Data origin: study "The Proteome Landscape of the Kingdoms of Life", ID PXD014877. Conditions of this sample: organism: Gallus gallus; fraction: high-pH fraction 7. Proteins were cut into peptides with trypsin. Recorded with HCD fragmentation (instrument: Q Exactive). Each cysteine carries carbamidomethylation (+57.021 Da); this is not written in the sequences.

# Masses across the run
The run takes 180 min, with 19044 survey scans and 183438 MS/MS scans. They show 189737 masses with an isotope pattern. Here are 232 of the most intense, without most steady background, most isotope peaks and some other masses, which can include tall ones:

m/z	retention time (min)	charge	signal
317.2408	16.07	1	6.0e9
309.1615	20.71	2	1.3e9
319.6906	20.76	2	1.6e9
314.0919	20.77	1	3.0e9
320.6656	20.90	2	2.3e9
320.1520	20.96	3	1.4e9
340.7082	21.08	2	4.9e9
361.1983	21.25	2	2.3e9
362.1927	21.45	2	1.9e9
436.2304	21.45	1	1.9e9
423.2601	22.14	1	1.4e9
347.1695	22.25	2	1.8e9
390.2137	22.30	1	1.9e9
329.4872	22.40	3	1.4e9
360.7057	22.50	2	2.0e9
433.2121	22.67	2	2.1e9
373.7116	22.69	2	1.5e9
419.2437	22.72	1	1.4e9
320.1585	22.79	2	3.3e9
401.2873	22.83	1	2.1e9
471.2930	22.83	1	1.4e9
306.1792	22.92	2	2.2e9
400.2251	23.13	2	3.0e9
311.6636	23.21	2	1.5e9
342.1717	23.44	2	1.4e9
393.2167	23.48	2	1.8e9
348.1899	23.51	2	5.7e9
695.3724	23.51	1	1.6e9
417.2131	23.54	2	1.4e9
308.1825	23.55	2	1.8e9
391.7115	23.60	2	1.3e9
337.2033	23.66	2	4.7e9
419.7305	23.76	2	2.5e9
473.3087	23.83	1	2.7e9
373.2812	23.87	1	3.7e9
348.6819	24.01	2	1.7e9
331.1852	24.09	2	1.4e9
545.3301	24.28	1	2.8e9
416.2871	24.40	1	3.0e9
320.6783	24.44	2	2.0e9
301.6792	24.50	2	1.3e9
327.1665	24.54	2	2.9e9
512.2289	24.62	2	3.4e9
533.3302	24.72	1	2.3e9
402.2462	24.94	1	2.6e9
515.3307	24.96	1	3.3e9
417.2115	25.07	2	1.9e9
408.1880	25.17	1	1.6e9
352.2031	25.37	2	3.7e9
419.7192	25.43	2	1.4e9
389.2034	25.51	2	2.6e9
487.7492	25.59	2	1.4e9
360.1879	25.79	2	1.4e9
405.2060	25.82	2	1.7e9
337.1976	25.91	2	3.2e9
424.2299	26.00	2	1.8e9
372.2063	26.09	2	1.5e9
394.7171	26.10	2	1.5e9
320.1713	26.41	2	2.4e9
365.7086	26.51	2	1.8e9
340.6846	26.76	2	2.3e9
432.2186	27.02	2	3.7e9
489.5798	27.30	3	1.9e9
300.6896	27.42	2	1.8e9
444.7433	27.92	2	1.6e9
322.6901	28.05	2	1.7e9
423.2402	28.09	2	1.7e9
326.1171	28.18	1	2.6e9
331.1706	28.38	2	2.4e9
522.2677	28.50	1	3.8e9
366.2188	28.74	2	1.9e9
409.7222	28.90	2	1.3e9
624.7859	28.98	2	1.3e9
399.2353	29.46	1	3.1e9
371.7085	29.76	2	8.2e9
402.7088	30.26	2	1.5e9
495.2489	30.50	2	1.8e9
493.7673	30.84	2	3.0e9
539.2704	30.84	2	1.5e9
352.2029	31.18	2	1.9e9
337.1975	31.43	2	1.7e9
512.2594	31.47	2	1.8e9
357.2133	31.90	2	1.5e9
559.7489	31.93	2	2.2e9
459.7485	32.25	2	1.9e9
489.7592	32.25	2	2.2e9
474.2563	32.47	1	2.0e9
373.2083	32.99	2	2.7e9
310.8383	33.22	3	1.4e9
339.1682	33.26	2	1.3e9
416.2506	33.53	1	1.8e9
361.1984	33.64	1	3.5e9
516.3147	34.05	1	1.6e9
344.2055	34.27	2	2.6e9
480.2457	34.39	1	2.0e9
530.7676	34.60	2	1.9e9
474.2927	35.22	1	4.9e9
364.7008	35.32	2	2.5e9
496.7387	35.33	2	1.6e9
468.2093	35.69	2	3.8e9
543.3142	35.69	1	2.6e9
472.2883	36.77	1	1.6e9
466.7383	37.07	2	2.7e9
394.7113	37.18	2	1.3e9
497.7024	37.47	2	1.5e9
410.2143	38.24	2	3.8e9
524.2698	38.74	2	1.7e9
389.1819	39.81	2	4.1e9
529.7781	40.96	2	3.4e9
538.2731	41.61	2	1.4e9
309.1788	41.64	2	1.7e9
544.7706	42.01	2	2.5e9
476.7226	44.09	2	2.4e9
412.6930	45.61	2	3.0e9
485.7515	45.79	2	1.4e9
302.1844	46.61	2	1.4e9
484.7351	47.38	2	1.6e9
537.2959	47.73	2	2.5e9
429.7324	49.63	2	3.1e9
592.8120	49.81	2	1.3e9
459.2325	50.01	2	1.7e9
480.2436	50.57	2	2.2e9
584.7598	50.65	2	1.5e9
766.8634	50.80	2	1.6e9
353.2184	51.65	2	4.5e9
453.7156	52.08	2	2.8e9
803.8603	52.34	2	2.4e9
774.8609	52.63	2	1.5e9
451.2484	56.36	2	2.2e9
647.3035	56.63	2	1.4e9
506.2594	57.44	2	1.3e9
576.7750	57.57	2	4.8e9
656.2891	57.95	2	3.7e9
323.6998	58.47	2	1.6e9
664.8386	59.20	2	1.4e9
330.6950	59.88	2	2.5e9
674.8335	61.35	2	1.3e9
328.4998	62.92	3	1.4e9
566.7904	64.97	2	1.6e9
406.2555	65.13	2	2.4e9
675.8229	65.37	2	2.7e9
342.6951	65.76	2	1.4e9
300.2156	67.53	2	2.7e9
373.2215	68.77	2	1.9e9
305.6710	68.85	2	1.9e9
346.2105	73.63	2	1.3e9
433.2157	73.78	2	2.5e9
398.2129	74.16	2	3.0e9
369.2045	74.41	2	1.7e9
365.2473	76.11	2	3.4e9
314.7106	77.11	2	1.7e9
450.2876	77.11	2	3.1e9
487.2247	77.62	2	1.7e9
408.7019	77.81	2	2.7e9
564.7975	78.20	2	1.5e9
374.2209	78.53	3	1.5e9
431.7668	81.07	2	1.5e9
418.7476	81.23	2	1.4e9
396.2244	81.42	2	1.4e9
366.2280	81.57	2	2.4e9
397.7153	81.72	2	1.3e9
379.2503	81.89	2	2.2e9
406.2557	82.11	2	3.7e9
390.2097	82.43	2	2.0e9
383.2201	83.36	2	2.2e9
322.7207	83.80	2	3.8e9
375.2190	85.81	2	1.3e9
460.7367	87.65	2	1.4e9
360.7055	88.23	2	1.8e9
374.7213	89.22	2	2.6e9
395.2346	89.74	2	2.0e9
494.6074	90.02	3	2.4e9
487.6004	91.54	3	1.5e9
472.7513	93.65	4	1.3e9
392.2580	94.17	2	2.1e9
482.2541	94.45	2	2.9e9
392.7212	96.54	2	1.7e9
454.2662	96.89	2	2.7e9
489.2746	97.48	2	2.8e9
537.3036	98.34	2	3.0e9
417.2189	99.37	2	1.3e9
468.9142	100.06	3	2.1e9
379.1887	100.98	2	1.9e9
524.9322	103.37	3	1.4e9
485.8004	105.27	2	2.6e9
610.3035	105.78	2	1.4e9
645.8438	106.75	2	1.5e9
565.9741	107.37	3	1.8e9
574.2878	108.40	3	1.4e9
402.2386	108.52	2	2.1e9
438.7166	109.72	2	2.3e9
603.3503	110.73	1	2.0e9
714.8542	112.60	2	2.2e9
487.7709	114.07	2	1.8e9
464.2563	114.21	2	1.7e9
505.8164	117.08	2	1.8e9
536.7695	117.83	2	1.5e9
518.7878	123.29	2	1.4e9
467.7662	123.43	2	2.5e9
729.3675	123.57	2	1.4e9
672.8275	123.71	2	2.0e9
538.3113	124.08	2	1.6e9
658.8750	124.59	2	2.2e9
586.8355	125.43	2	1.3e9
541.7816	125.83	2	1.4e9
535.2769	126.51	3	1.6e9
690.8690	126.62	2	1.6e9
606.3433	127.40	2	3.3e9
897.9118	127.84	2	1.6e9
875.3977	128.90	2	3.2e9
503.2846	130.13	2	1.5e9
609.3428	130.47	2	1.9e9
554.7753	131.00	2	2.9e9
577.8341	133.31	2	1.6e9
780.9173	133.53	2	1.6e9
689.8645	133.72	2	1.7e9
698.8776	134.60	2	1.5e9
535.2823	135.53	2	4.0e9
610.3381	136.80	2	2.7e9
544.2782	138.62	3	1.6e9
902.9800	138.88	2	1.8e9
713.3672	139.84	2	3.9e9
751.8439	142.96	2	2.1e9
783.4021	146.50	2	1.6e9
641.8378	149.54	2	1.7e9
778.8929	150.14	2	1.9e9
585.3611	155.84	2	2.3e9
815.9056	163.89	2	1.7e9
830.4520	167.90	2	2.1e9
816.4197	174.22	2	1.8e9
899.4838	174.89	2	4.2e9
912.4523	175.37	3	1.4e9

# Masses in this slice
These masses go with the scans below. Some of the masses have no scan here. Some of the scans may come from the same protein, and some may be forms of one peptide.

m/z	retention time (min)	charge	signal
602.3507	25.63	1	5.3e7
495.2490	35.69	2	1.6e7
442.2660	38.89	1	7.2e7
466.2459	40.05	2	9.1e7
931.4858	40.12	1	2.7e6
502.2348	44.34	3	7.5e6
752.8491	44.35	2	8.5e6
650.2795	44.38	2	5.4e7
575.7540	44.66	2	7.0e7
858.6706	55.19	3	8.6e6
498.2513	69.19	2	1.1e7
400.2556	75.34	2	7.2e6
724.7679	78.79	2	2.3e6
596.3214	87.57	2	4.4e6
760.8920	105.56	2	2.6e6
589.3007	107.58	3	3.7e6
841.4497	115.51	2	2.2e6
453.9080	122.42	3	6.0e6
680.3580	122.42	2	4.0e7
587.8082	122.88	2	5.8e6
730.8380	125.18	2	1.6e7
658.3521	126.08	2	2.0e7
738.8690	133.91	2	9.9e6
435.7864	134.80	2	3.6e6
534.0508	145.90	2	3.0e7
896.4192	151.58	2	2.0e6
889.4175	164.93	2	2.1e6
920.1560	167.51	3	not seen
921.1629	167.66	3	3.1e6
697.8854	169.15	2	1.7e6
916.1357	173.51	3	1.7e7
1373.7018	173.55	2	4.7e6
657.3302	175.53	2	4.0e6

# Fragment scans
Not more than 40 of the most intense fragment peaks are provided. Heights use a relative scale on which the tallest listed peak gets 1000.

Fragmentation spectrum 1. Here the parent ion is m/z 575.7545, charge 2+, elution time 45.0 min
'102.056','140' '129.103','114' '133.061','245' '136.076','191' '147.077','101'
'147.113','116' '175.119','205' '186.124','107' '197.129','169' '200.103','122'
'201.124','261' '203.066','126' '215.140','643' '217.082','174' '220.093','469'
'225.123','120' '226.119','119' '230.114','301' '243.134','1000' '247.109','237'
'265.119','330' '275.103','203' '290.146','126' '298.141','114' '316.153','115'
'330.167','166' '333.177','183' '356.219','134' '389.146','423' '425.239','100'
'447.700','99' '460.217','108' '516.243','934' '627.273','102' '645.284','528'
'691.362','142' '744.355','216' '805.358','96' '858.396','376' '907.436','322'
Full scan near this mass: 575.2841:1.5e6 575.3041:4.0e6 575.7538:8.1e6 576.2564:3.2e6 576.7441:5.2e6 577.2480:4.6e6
Peak identities: y1 (175.12), y2 (290.15), y4 (516.24), y5 (645.28), y6 (744.36), y7 (858.40), y5-H2O (627.27), b2-H2O (275.10), b3-H2O (389.15), a1 (102.06), a2 (265.12), immonium Y (136.08)
Suggested sequence: EYNVEPEDR
Probability: 99%
Protein: Bifunctional lysine-specific demethylase and histidyl-hydroxylase (RCJMB04_19e21, Q5ZJC5)

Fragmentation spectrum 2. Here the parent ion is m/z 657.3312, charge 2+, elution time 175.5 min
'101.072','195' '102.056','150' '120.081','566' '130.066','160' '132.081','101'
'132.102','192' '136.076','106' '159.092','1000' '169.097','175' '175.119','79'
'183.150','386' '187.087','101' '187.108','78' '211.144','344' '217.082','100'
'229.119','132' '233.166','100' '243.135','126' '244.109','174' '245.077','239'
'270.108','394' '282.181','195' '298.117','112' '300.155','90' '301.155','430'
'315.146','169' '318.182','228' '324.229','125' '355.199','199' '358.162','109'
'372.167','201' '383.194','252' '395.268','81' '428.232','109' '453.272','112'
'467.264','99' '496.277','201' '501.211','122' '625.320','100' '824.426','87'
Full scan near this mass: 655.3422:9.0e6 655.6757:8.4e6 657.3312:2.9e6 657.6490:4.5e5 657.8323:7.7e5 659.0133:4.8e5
Peak identities: y1 (132.10), y2 (318.18), b3 (270.11), b4 (383.19), b5 (496.28), b6 (625.32), y3-H2O (428.23), a4 (355.20), internal IEG (300.16), internal PII (324.23), internal GWQ (372.17), internal PIIE (453.27), internal EGWQ (501.21), immonium Q (101.07), immonium E (102.06), immonium W (159.09)
Suggested sequence: GDPIIEGWQWL
Probability: 99%
Protein: Tubulin-specific chaperone D (TBCD, Q5ZI87)

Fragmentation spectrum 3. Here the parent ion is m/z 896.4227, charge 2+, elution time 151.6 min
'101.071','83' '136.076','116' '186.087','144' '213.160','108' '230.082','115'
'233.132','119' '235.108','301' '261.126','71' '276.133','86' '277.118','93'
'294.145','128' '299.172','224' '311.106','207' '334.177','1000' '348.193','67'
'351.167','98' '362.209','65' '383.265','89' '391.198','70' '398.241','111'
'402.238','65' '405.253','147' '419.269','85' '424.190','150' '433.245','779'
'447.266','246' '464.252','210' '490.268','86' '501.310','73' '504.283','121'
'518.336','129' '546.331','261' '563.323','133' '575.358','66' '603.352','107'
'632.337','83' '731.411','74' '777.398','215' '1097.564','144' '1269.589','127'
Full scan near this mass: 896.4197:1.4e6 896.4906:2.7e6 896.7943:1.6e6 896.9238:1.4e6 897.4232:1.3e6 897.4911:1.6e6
Peak identities: y6 (777.40), y10 (1269.59), b2 (311.11), b3 (424.19), immonium Y (136.08)
Suggested sequence: YM(+15.99)LVTFDEPPYCIK
Probability: 90%
Protein: Integrator complex subunit 6 like (INTS6L, E1BZM3)

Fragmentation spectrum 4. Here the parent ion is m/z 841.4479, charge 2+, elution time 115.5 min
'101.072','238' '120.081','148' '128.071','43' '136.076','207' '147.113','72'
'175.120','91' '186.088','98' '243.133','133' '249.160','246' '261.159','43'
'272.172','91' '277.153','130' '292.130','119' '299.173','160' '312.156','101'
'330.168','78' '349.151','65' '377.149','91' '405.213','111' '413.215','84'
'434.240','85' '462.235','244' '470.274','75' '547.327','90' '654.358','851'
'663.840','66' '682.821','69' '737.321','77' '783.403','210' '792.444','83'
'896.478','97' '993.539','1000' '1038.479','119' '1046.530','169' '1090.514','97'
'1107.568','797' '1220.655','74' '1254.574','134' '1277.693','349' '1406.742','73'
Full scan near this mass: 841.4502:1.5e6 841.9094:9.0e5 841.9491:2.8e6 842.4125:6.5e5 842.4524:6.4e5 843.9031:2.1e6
Peak identities: y1 (175.12), y2 (272.17), y4 (470.27), y6 (654.36), y7 (783.40), y8 (896.48), y9 (993.54), y10 (1107.57), y11 (1220.66), y12 (1277.69), b2 (277.15), b3 (405.21), b4 (462.24), a2 (249.16), a4 (434.24), internal QG (186.09), internal LE (243.13), internal YQ (292.13), internal QGI (299.17), internal YQG (349.15), internal QGIN (413.22), immonium Q (101.07), immonium Y (136.08)
Suggested sequence: LYQGINPLEPSPTPR
Probability: 99%
Protein: Rieske domain-containing protein (RFESD, A0A8V0YC38)

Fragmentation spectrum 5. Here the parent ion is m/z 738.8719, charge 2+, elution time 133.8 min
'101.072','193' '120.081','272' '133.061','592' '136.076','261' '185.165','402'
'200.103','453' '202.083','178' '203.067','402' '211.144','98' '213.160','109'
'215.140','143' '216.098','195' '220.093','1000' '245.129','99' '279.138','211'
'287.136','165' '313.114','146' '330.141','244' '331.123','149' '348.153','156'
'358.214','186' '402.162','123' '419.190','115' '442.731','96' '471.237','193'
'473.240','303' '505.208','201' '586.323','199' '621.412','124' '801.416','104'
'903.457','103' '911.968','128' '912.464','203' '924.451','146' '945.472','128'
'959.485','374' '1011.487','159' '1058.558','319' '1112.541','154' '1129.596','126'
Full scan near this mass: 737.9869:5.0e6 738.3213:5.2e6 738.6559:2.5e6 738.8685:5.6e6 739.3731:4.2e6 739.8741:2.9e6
Peak identities: y1 (133.06), y2 (220.09), y3 (348.15), y4 (419.19), b2 (211.14), b3 (358.21), b5 (586.32), b7 (801.42), b9 (959.49), b10 (1058.56), b11 (1129.60), y2-H2O (202.08), y2-NH3 (203.07), y3-H2O (330.14), y3-NH3 (331.12), y4-NH3 (402.16), internal AQ (200.10), internal SQ (216.10), internal PF (245.13), internal QTG (287.14), internal PFLD (473.24), immonium Q (101.07), immonium F (120.08)
Suggested sequence: LPFLDSQTGVAQSN
Probability: 99%
Protein: Zinc finger protein ubi-d4 (REQ, P58268) (or a close relative)

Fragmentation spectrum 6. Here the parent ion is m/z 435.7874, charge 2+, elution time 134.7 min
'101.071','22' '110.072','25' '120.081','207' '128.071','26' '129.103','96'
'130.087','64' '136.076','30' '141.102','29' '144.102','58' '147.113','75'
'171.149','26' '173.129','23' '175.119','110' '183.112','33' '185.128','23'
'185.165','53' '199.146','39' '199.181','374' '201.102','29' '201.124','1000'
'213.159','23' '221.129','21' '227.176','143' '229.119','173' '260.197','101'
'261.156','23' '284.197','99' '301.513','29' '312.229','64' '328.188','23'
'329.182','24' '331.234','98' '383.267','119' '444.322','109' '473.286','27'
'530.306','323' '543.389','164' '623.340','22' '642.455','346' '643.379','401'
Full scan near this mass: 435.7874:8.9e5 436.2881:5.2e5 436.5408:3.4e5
Peak identities: y1 (147.11), y2 (260.20), y3 (331.23), y4 (444.32), y5 (543.39), y6 (642.46), b2 (229.12), b3 (328.19), y1-H2O (129.10), y1-NH3 (130.09), a2 (201.12), internal VV-CO (171.15), internal LA (185.13), internal IV-CO (185.17), internal VV (199.15), internal IV (213.16), internal VLA (284.20), internal IVV (312.23), internal VVLA (383.27)
Suggested sequence: DIVVLALK
Probability: 99%
Protein: Protein FAM234B (FAM234B, Q5F3L3)

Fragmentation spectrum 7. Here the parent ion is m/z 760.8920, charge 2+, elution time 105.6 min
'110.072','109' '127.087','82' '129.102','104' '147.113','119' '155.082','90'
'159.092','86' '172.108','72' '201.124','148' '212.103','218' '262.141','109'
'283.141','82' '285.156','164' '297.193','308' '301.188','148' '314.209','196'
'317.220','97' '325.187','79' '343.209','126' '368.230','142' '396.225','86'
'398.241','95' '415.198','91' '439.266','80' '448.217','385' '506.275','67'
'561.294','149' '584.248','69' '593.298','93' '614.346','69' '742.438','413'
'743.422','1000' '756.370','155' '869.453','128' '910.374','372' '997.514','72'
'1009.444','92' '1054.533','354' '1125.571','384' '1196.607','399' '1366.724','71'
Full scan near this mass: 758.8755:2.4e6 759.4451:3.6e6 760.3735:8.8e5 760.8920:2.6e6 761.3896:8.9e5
Peak identities: y3 (343.21), y4 (506.28), y6 (756.37), y7 (869.45), y8 (997.51), y9 (1054.53), y10 (1125.57), y11 (1196.61), y13 (1366.72), b2 (155.08), b3 (212.10), b4 (325.19), b5 (396.23), a2 (127.09), a4 (297.19), a5 (368.23)
Suggested sequence: GPGLAAGQLYSYPAR
Probability: 90%
Protein: Zinc finger protein ubi-d4 (REQ, P58268)

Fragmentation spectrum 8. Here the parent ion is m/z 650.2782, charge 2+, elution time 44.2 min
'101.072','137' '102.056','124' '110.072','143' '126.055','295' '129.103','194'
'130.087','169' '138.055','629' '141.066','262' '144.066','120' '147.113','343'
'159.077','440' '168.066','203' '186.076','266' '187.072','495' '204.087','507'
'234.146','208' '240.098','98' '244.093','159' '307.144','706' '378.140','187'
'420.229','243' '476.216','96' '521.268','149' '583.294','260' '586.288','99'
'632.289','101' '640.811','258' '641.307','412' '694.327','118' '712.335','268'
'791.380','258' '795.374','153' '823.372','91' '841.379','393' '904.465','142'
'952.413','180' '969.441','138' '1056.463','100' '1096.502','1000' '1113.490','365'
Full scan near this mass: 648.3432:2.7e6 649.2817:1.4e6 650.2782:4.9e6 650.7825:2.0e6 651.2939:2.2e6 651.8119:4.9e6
Peak identities: y1 (147.11), y2 (307.14), y3 (420.23), y4 (583.29), y5 (712.34), y6 (841.38), y7 (969.44), y8 (1056.46), y9 (1113.49), b2 (187.07), b3 (244.09), y1-H2O (129.10), y1-NH3 (130.09), y5-H2O (694.33), y6-H2O (823.37), y7-NH3 (952.41), y7-H2O^2+ (476.22), a2 (159.08), immonium Q (101.07), immonium E (102.06)
Suggested sequence: GEGSQEEYICK
Probability: 99%
Protein: Tubulin-specific chaperone D (TBCD, Q5ZI87)

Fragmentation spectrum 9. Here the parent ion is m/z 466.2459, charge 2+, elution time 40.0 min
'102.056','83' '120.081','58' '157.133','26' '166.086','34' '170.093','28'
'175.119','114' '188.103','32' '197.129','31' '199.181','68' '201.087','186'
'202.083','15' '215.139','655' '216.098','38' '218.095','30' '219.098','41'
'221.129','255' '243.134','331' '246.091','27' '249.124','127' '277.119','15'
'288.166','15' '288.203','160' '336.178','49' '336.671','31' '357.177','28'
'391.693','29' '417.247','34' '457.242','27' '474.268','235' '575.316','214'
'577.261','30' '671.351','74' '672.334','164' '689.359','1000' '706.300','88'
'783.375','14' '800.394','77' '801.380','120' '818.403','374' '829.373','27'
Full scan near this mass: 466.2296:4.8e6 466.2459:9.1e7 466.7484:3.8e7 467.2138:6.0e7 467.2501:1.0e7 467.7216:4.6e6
Peak identities: y1 (175.12), y2 (288.20), y3 (417.25), y4 (474.27), y5 (575.32), y6 (689.36), y7 (818.40), b2 (243.13), b3 (357.18), y6-H2O (671.35), y6-NH3 (672.33), y6-H2O^2+ (336.18), y6-NH3^2+ (336.67), y7-H2O (800.39), y7-NH3 (801.38), a2 (215.14), precursor-H2O^2+ (457.24), internal NT-CO (188.10), internal NT (216.10), immonium E (102.06)
Suggested sequence: LENTGELR
Probability: 99%
Protein: Bifunctional lysine-specific demethylase and histidyl-hydroxylase (RCJMB04_19e21, Q5ZJC5)

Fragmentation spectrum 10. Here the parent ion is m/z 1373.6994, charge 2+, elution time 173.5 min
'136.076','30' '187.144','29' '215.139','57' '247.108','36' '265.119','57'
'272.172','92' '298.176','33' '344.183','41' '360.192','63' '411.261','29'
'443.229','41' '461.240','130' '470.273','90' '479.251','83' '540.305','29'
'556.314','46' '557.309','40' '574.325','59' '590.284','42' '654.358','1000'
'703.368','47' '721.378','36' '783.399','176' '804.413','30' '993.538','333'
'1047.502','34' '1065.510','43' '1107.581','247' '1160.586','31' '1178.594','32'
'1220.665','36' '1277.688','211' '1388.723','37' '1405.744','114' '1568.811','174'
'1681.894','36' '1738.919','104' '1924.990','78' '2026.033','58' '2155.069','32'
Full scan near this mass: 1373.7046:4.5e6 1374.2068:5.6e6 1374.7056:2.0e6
Relative to scan 4, the neutral mass is about 1064.50 Da heavier. The peaks in common include scan 4's y2, y4, y6, y7, y9, y10, y11 and y12.
Peak identities: y2 (272.17), y4 (470.27), y5 (557.31), y6 (654.36), y7 (783.40), y9 (993.54), y10 (1107.58), y11 (1220.67), y12 (1277.69), y13 (1405.74), y14 (1568.81), y15 (1681.89), y16 (1738.92), y18 (1924.99), y19 (2026.03), y20 (2155.07), b2 (265.12), b4 (479.25), b6 (721.38), b10 (1065.51), b11 (1178.59), y13-NH3 (1388.72), b2-H2O (247.11), b3-H2O (360.19), b4-H2O (461.24), b5-H2O (574.33), b7-H2O (804.41), b10-H2O (1047.50), b11-H2O (1160.59), internal TI-CO (187.14), internal TI (215.14), internal TLE (344.18), immonium Y (136.08)
Suggested sequence: YTITLETGEGLYQGINPLEPSPTPR
Probability: 99%
Protein: Rieske domain-containing protein (RFESD, A0A8V0YC38)

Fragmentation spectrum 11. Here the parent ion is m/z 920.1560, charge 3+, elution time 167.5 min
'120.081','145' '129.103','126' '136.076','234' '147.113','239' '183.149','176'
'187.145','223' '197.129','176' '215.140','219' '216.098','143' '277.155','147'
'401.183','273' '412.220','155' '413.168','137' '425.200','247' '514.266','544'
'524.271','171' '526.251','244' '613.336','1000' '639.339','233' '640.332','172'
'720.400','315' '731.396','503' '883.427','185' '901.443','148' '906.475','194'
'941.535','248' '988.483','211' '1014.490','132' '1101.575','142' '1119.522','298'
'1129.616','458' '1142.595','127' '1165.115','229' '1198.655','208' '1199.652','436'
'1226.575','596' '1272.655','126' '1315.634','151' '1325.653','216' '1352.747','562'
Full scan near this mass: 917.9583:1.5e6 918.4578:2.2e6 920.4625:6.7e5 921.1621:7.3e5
Peak identities: y1 (147.11), y7 (731.40), y9 (941.54), y11 (1142.60), y13 (1352.75), y21^2+ (1129.62), y22^2+ (1165.12), y24^2+ (1272.66), b2 (215.14), y1-H2O (129.10), b2-H2O (197.13), b4-H2O (412.22), b7-H2O (639.34), b7-NH3 (640.33), a2 (187.15)
Suggested sequence: LTNTAGVQEELHLPLNSPLPGSELTK
Probability: 90%
Protein: Integrator complex subunit 6 like (INTS6L, E1BZM3)

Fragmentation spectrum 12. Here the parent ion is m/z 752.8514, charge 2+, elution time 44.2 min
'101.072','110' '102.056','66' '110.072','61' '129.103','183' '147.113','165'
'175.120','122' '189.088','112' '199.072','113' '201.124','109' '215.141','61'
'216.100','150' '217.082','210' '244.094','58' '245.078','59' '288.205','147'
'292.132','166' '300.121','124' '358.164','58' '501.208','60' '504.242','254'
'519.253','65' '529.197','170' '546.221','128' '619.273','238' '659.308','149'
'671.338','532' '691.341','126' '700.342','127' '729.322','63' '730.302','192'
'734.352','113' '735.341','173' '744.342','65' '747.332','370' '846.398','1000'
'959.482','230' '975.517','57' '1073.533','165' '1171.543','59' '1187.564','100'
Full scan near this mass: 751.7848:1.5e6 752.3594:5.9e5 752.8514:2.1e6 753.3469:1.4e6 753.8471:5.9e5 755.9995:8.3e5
Peak identities: y1 (147.11), y5 (504.24), y6 (619.27), y7 (747.33), y8 (846.40), y9 (959.48), y10 (1073.53), y11 (1187.56), b2 (217.08), b5 (546.22), b6 (659.31), y1-H2O (129.10), y7-H2O (729.32), y7-NH3 (730.30), b2-H2O (199.07), b3-H2O (300.12), b5-NH3 (529.20), a2 (189.09), precursor-NH3^2+ (744.34), internal TN (216.10), internal QD (244.09), immonium Q (101.07), immonium E (102.06)
Suggested sequence: DTTNNIVQDGNGEK
Probability: 90%
Protein: Integrator complex subunit 6 like (INTS6L, E1BZM3)

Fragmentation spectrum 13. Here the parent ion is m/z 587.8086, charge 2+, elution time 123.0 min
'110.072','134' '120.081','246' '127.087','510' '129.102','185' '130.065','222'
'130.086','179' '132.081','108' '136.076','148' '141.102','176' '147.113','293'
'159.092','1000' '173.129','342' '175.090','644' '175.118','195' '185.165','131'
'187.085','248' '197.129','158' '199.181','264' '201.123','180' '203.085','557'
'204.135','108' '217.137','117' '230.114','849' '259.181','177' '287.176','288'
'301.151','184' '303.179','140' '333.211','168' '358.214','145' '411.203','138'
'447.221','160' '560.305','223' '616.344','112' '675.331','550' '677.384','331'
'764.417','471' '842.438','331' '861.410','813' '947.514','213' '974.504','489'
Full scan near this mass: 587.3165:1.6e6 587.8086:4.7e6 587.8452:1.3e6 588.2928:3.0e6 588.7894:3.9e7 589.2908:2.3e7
Peak identities: y1 (147.11), y3 (333.21), y7 (677.38), y8 (764.42), b3 (411.20), y1-H2O (129.10), y1-NH3 (130.09), a2 (197.13), immonium W (159.09)
Suggested sequence: (-17.03)-QIWSGSTVSVK
Probability: 90%
Protein: Bifunctional lysine-specific demethylase and histidyl-hydroxylase (RCJMB04_19e21, Q5ZJC5)

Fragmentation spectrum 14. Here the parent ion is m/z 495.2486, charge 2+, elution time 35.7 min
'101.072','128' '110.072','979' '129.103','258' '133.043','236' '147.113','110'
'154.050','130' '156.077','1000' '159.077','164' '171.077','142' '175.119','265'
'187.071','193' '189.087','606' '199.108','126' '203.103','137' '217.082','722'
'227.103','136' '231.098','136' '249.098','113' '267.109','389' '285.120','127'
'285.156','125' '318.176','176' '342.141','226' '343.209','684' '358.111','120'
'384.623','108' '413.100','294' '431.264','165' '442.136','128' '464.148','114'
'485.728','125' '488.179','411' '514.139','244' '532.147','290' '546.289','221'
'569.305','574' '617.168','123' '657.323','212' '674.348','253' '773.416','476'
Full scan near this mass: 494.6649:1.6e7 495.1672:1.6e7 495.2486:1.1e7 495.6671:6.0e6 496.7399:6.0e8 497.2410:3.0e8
Peak identities: y1 (147.11), y3 (318.18), y4 (431.26), y5 (546.29), y6 (674.35), y7 (773.42), b2 (217.08), y1-H2O (129.10), y6-NH3 (657.32), a2 (189.09), internal LGN (285.16), immonium Q (101.07)
Suggested sequence: SEVQDLGNK
Probability: 99%
Protein: TUB like protein 3 (A0A8V0ZUG4)

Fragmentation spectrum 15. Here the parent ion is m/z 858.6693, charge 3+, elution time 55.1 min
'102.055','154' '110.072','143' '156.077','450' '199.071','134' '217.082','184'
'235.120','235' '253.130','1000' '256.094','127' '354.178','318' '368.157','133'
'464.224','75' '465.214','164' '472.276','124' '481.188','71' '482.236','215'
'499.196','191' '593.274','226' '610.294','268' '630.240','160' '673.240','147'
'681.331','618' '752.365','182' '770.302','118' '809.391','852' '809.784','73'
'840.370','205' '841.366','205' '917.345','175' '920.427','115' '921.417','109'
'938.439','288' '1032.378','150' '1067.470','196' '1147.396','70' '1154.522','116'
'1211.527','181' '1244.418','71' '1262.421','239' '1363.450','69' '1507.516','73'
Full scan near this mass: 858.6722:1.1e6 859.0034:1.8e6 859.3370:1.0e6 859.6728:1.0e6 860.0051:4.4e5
Peak identities: y1 (156.08), y2 (253.13), y3 (354.18), y4 (482.24), y5 (610.29), y6 (681.33), y7 (752.37), y8 (809.39), y9 (938.44), y10 (1067.47), y11 (1154.52), y12 (1211.53), b3 (368.16), b4 (499.20), b5 (630.24), b8 (917.35), b9 (1032.38), b10 (1147.40), b11 (1262.42), b14 (1507.52), y2-H2O (235.12), y4-H2O (464.22), y4-NH3 (465.21), y5-NH3 (593.27), y9-H2O (920.43), y9-NH3 (921.42), b4-H2O (481.19), b7-H2O (770.30), b11-H2O (1244.42), b12-H2O^2+ (673.24), b15-H2O^2+ (809.78), a1 (102.06), internal DT-H2O (199.07), internal DT (217.08), immonium H (110.07)
Suggested sequence: ETHMMGTEDDDTGSEEGAAQQTPH
Probability: 99%
Protein: Bifunctional lysine-specific demethylase and histidyl-hydroxylase (RCJMB04_19e21, Q5ZJC5)

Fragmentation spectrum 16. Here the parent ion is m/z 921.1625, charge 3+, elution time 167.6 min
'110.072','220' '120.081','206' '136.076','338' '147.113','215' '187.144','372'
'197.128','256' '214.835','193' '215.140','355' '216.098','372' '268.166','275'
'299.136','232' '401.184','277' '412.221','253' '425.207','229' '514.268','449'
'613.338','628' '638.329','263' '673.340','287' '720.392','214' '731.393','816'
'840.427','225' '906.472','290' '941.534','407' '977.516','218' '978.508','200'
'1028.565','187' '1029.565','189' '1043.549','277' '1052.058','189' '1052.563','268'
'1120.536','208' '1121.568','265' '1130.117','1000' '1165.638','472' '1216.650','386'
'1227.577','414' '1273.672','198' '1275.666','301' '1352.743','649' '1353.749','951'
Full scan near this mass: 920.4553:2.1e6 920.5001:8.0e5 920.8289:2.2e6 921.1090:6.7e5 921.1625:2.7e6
Peak identities: y1 (147.11), y7 (731.39), y9 (941.53), y10 (1028.57), y13 (1352.74), b2 (215.14), b2-H2O (197.13), b4-H2O (412.22), a2 (187.14), internal LPG (268.17), internal NSP (299.14), immonium H (110.07), y10 iso1 (1029.57), y13 iso1 (1353.75)
Suggested sequence: LTNTAGVQEELHLPLNSPLPGSELTK isolated at M+3
Probability: 50%
Lower-ranked matches: LTNTAGVQ(+0.98)EELHLPLNSPLPGSELTK isolated at M+2 (confidence 5%)
Protein: Integrator complex subunit 6 like (INTS6L, E1BZM3), if the peptide is right

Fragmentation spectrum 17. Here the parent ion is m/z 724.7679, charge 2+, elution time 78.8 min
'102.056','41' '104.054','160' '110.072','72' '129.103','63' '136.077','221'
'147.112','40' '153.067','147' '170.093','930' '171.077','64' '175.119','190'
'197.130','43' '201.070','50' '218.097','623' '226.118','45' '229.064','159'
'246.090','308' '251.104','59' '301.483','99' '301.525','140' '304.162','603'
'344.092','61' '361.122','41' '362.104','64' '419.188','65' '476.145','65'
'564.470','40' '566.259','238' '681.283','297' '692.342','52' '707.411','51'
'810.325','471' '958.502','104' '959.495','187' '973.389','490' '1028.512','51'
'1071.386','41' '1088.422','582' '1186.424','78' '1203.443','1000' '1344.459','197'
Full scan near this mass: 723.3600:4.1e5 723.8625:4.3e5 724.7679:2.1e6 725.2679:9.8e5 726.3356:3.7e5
Peak identities: y1 (175.12), y2 (304.16), y3 (419.19), y4 (566.26), y5 (681.28), y6 (810.33), y7 (973.39), y8 (1088.42), y9 (1203.44), b2 (246.09), b3 (361.12), b4 (476.15), y8-NH3 (1071.39), y9-NH3 (1186.42), b2-NH3 (229.06), b3-NH3 (344.09), a2 (218.10), internal MDD (362.10), immonium E (102.06), immonium M (104.05), immonium Y (136.08)
Suggested sequence: NMDDYEDFDER
Probability: 99%
Protein: G-protein coupled receptor-associated protein LMBRD2 (LMBRD2, Q5F3F5)

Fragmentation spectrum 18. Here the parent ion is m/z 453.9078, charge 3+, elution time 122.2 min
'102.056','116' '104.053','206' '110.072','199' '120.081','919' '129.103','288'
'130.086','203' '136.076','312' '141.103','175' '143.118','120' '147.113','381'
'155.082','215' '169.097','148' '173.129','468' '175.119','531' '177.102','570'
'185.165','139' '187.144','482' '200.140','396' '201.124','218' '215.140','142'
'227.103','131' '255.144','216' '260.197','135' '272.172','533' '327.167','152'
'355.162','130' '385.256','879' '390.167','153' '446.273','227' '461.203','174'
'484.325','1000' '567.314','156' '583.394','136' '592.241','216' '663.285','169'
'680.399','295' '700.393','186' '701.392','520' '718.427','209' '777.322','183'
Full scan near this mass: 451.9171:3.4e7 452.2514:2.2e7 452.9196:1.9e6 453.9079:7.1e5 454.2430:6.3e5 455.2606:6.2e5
Peak identities: y1 (175.12), y2 (272.17), y3 (385.26), y4 (484.33), y5 (583.39), b2 (169.10), b4 (461.20), b5 (592.24), b6 (663.29), b7 (777.32), y2-NH3 (255.14), a2 (141.10), internal PE (227.10), internal PEY (390.17), immonium E (102.06), immonium M (104.05), immonium Y (136.08)
Suggested sequence: APEYMANVVLPR
Probability: 99%
Protein: Tubulin-specific chaperone D (TBCD, Q5ZI87)

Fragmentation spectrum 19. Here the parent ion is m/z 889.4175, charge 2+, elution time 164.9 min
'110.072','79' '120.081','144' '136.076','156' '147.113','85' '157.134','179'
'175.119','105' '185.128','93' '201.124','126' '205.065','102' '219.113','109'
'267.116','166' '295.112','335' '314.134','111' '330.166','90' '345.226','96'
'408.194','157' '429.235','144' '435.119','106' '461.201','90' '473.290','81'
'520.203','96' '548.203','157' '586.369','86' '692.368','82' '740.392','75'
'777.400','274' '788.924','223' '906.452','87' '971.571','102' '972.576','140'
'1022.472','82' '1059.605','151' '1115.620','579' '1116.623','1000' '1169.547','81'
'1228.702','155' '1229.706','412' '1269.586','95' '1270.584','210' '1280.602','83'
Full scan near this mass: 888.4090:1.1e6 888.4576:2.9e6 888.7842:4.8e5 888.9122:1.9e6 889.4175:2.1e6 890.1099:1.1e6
Peak identities: y1 (147.11), y6 (777.40), y7 (906.45), y10 (1269.59), b2 (295.11), b3 (408.19), a2 (267.12), immonium F (120.08), immonium Y (136.08), y10 iso1 (1270.58)
Suggested sequence: YMLVTFDEPPYCIK isolated at M+2
Probability: 75%
Protein: Integrator complex subunit 6 like (INTS6L, E1BZM3), if the peptide is right

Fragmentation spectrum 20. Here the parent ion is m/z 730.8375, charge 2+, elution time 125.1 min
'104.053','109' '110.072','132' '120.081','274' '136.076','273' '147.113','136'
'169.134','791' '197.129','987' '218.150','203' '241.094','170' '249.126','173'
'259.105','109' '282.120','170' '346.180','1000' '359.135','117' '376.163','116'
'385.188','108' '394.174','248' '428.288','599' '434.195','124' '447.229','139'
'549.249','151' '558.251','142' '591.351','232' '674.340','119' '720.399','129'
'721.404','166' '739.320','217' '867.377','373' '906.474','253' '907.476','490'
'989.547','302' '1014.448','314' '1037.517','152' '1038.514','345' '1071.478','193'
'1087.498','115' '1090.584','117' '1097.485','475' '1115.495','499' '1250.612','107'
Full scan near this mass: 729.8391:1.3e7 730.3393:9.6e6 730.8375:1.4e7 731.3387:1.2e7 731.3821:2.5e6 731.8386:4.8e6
Peak identities: y2 (249.13), y3 (346.18), y4 (447.23), b3 (282.12), b7 (739.32), b8 (867.38), b8^2+ (434.20), b9 (1014.45), b10 (1115.50), b10^2+ (558.25), b10-H2O (1097.49), b10-H2O^2+ (549.25), a10 (1087.50), immonium M (104.05), immonium H (110.07), immonium F (120.08)
Suggested sequence: SGHPSCLQFTPVM
Probability: 99%
Protein: Zinc finger protein ubi-d4 (REQ, P58268) (or a close relative)

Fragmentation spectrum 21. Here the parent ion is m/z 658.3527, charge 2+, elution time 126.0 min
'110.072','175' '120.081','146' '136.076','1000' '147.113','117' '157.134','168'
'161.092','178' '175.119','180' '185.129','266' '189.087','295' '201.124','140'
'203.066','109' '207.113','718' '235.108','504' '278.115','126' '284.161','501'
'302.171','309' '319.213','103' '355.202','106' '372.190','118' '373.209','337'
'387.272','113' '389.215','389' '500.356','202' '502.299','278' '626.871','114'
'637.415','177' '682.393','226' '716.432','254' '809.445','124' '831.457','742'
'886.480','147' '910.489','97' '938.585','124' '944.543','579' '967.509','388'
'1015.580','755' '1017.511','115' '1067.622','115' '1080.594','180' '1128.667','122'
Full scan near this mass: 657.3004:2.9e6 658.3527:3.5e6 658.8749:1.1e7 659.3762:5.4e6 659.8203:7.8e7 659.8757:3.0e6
Peak identities: y1 (147.11), y7 (809.45), y8 (910.49), y9 (967.51), y10 (1080.59), b2 (235.11), y2-NH3 (201.12), a2 (207.11), immonium Y (136.08)
Suggested sequence: AYLGTSYLDIAK isolated at M+1
Probability: 90%
Protein: Integrator complex subunit 6 like (INTS6L, E1BZM3)

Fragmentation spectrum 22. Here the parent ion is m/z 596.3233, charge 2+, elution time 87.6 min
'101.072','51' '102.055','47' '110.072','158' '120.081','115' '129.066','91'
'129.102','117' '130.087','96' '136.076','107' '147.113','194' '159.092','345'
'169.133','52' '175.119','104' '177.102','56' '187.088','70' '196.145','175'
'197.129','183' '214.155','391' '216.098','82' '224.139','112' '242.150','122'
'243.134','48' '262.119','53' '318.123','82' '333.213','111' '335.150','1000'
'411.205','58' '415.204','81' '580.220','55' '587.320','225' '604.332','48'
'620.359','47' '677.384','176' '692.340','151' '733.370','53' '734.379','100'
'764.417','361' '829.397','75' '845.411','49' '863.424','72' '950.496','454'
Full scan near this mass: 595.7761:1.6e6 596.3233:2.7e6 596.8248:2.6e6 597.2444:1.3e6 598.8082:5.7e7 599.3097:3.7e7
Relative to scan 13, the neutral mass is about 17.03 Da heavier. Shared peaks include scan 13's y1, y3, y7 and y8.
Peak identities: y1 (147.11), y3 (333.21), y6 (620.36), y7 (677.38), y8 (764.42), y9 (950.50), b2 (242.15), y1-H2O (129.10), y1-NH3 (130.09), b2-H2O (224.14), b3-NH3 (411.21), a1 (101.07), a2 (214.16), precursor-H2O^2+ (587.32), immonium W (159.09)
Suggested sequence: QIWSGSTVSVK
Probability: 99%
Protein: Bifunctional lysine-specific demethylase and histidyl-hydroxylase (RCJMB04_19e21, Q5ZJC5)

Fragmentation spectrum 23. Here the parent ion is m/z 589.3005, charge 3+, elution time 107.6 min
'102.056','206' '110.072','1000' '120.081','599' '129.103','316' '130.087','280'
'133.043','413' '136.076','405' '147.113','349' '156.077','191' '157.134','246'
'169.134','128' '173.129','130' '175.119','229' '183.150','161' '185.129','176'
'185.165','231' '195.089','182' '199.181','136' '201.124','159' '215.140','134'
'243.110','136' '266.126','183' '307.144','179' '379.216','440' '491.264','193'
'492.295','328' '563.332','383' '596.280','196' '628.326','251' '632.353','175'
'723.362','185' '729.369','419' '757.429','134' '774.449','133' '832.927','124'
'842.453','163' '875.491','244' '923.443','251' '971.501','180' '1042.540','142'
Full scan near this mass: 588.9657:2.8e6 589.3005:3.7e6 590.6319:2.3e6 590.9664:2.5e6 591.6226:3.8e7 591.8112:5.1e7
Peak identities: y1 (147.11), y2 (307.14), y4 (491.26), y5 (628.33), y6 (729.37), y7 (842.45), y8 (971.50), y9 (1042.54), b2 (195.09), b3 (266.13), b5 (492.30), b6 (563.33), b7 (723.36), b9 (923.44), y1-H2O (129.10), y1-NH3 (130.09), internal AI-CO (157.13), internal AI (185.13), internal IT (215.14), immonium E (102.06), immonium H (110.07), immonium C(cam) (133.04)
Suggested sequence: HGAILACAEITHALCK isolated at M+1
Probability: 99%
Protein: Tubulin-specific chaperone D (TBCD, Q5ZI87)

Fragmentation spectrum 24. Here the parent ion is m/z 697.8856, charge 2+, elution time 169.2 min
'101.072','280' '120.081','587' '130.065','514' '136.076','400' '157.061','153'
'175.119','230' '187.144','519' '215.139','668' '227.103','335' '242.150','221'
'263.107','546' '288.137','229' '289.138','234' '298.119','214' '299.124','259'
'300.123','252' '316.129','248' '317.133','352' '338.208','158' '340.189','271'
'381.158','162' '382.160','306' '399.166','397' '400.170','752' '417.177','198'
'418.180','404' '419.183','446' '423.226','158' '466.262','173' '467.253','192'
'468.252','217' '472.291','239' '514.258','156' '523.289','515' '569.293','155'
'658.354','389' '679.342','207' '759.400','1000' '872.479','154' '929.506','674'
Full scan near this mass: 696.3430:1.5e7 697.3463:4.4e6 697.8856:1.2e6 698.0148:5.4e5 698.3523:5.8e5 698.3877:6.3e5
Peak identities: y1 (175.12), y4 (472.29), y6 (658.35), y7 (759.40), y8 (872.48), y9 (929.51), b3 (338.21), b4 (466.26), b5 (523.29), immonium Q (101.07)
Suggested sequence: (-17.03)-QLLQGITGESPLR
Probability: 99%
Protein: Integrator complex subunit 6 like (INTS6L, E1BZM3)

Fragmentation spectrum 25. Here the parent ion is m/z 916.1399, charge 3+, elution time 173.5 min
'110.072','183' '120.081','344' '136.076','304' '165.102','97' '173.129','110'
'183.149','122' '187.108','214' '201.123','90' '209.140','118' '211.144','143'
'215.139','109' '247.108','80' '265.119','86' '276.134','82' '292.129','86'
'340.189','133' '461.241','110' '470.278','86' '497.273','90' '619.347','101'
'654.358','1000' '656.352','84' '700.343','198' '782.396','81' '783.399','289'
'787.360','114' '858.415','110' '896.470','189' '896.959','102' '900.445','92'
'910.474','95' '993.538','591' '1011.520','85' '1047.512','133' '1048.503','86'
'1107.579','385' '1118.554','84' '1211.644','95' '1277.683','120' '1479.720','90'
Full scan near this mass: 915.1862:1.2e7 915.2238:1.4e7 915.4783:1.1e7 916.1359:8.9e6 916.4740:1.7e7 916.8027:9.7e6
Same neutral mass as scan 10, in a different charge state and at about the same time. Shared peaks include scan 10's b2, y4, y6, y7, y9, y10 and y12.
Peak identities: y4 (470.28), y6 (654.36), y7 (783.40), y9 (993.54), y9^2+ (497.27), y10 (1107.58), y12 (1277.68), b2 (265.12), b2-H2O (247.11), b4-H2O (461.24), b10-H2O (1047.51), internal PL-CO (183.15), internal PL (211.14), internal TI (215.14), internal YQ (292.13), internal PLE (340.19), immonium Y (136.08)
Suggested sequence: YTITLETGEGLYQGINPLEPSPTPR
Probability: 90%
Protein: Rieske domain-containing protein (RFESD, A0A8V0YC38)

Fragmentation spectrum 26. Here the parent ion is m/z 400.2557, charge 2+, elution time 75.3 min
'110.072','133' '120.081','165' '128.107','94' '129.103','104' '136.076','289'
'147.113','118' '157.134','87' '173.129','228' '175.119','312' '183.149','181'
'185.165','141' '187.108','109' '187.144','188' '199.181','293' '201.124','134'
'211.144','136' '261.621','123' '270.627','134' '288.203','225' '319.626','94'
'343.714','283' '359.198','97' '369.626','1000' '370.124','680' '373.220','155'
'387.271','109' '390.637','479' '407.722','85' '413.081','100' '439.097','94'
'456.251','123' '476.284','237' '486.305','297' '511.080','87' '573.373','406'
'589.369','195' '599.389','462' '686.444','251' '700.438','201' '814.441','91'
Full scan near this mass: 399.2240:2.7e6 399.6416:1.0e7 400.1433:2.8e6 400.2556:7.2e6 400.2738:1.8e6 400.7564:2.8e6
Peak identities: y1 (175.12), y3 (373.22), y4 (486.31), y5 (599.39), y6 (700.44), b2 (201.12), a2 (173.13)
Suggested sequence: VTLITPR
Probability: 95%
Protein: Tubulin-specific chaperone D (TBCD, Q5ZI87) (or a close relative)

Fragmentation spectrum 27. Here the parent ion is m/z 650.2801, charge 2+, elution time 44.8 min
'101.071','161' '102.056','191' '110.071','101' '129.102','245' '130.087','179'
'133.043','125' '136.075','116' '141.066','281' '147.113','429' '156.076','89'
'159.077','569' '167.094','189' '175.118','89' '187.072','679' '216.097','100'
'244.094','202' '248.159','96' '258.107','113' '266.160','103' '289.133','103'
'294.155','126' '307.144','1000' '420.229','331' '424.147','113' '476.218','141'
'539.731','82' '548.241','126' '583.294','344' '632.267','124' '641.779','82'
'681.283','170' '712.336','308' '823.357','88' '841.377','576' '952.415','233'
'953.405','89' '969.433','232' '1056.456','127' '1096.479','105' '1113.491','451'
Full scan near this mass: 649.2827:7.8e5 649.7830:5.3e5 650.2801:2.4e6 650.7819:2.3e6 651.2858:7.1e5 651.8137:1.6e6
Same precursor as scan 8. Shared peaks include that scan's y1, y2, y3, y4, y5, y6, y7 and y9.
Peak identities: y1 (147.11), y2 (307.14), y3 (420.23), y4 (583.29), y5 (712.34), y6 (841.38), y7 (969.43), y9 (1113.49), b2 (187.07), b3 (244.09), y1-H2O (129.10), y1-NH3 (130.09), y2-H2O (289.13), y7-NH3 (952.42), y7-H2O^2+ (476.22), y9-H2O^2+ (548.24), a2 (159.08), a3 (216.10), internal QE (258.11), immonium Q (101.07), immonium E (102.06), immonium C(cam) (133.04), immonium Y (136.08)
Suggested sequence: GEGSQEEYICK
Probability: 99%
Protein: Tubulin-specific chaperone D (TBCD, Q5ZI87)

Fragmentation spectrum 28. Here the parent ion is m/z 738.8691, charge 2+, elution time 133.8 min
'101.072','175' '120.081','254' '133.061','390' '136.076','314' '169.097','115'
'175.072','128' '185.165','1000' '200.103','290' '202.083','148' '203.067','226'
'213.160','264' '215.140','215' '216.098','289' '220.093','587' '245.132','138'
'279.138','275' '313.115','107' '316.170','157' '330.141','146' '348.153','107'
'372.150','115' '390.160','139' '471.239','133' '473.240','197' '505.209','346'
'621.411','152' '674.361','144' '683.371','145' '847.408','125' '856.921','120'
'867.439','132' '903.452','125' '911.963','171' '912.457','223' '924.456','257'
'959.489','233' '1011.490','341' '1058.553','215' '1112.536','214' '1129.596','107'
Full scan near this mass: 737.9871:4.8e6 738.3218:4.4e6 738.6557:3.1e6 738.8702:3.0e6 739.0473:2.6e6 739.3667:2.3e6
Same precursor as scan 5 and at about the same time. The peaks in common include scan 5's b9, b10, b11, y1, y2 and y3.
Peak identities: y1 (133.06), y2 (220.09), y3 (348.15), b9 (959.49), b10 (1058.55), b11 (1129.60), y2-H2O (202.08), y2-NH3 (203.07), y3-H2O (330.14), internal PFLD (473.24), immonium Q (101.07), immonium F (120.08)
Suggested sequence: LPFLDSQTGVAQSN
Probability: 90%
Protein: Zinc finger protein ubi-d4 (REQ, P58268) (or a close relative)

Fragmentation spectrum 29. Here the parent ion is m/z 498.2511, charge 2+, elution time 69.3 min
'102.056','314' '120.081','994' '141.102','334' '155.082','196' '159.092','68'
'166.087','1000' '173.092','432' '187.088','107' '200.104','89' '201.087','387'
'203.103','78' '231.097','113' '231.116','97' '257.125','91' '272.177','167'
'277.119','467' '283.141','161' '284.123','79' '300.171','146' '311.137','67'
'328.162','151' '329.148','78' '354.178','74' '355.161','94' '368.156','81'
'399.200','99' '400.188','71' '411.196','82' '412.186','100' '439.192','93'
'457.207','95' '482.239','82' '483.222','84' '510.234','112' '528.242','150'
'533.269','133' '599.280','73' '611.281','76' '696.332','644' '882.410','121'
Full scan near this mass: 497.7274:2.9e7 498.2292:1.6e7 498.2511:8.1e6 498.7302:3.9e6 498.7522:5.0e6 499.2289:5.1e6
Peak identities: no assignments
Suggested sequence: none found

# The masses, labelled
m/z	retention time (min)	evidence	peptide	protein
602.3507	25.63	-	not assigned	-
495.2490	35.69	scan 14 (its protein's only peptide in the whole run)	SEVQDLGNK	TUB like protein 3 (A0A8V0ZUG4) (rests on one peptide)
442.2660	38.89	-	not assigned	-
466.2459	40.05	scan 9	LENTGELR	Bifunctional lysine-specific demethylase and histidyl-hydroxylase (Q5ZJC5)
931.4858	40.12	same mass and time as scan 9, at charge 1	LENTGELR	Bifunctional lysine-specific demethylase and histidyl-hydroxylase (Q5ZJC5)
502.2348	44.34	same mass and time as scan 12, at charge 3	DTTNNIVQDGNGEK	INTS6L
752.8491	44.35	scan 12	DTTNNIVQDGNGEK	INTS6L
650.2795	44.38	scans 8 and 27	GEGSQEEYICK	TBCD
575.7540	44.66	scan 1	EYNVEPEDR	Bifunctional lysine-specific demethylase and histidyl-hydroxylase (Q5ZJC5)
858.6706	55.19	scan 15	ETHMMGTEDDDTGSEEGAAQQTPH	Bifunctional lysine-specific demethylase and histidyl-hydroxylase (Q5ZJC5)
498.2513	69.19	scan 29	not assigned	-
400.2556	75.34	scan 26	VTLITPR	TBCD (or a close relative)
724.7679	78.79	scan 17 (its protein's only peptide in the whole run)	NMDDYEDFDER	LMBRD2 (rests on one peptide)
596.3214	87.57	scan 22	QIWSGSTVSVK	Bifunctional lysine-specific demethylase and histidyl-hydroxylase (Q5ZJC5)
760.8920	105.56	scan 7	GPGLAAGQLYSYPAR	REQ
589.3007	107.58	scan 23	HGAILACAEITHALCK isolated at M+1	TBCD
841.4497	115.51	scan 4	LYQGINPLEPSPTPR	RFESD
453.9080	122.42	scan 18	APEYMANVVLPR	TBCD
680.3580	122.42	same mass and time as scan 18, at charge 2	APEYMANVVLPR	TBCD
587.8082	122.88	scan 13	(-17.03)-QIWSGSTVSVK	Bifunctional lysine-specific demethylase and histidyl-hydroxylase (Q5ZJC5)
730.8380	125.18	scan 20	SGHPSCLQFTPVM	REQ (or a close relative)
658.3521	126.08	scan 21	AYLGTSYLDIAK isolated at M+1	INTS6L
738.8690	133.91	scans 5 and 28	LPFLDSQTGVAQSN	REQ (or a close relative)
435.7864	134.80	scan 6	DIVVLALK	FAM234B
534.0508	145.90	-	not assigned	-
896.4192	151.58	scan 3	YM(+15.99)LVTFDEPPYCIK	INTS6L
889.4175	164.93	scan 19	YMLVTFDEPPYCIK isolated at M+2 (uncertain)	INTS6L, if the peptide is right
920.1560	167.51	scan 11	LTNTAGVQEELHLPLNSPLPGSELTK	INTS6L
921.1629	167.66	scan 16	LTNTAGVQEELHLPLNSPLPGSELTK isolated at M+3 (uncertain)	INTS6L, if the peptide is right
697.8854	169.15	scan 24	(-17.03)-QLLQGITGESPLR	INTS6L
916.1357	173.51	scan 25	YTITLETGEGLYQGINPLEPSPTPR	RFESD
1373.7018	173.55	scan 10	YTITLETGEGLYQGINPLEPSPTPR	RFESD
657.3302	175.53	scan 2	GDPIIEGWQWL	TBCD

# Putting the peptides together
- Scans 1, 9, 13, 15 and 22: 4 peptides of Bifunctional lysine-specific demethylase and histidyl-hydroxylase (RCJMB04_19e21, Q5ZJC5). These scans cover residues 208-216, 318-325, 400-423 and 437-447 of its 473 residues.
- Scans 2, 8, 18, 23, 26 and 27: 5 peptides of Tubulin-specific chaperone D (TBCD, Q5ZI87). These scans cover residues 597-608, 622-637, 699-709, 804-810 and 836-846 of its 1019 residues. 1 of the peptides could also come from a close relative.
- Scans 3, 11, 12, 21 and 24: 5 peptides of Integrator complex subunit 6 like (INTS6L, E1BZM3). These scans cover residues 18-29, 50-63, 134-159, 507-519 and 705-718 of its 899 residues. Scans 16 and 19 may belong here too.
- Scans 4, 10 and 25: 2 peptides of Rieske domain-containing protein (RFESD, A0A8V0YC38). These scans cover residues 86-110 of its 160 residues.
- Scans 5, 7, 20 and 28: 3 peptides of Zinc finger protein ubi-d4 (REQ, P58268). These scans cover residues 39-52, 63-77 and 315-327 of its 405 residues. 2 of the peptides could also come from a close relative.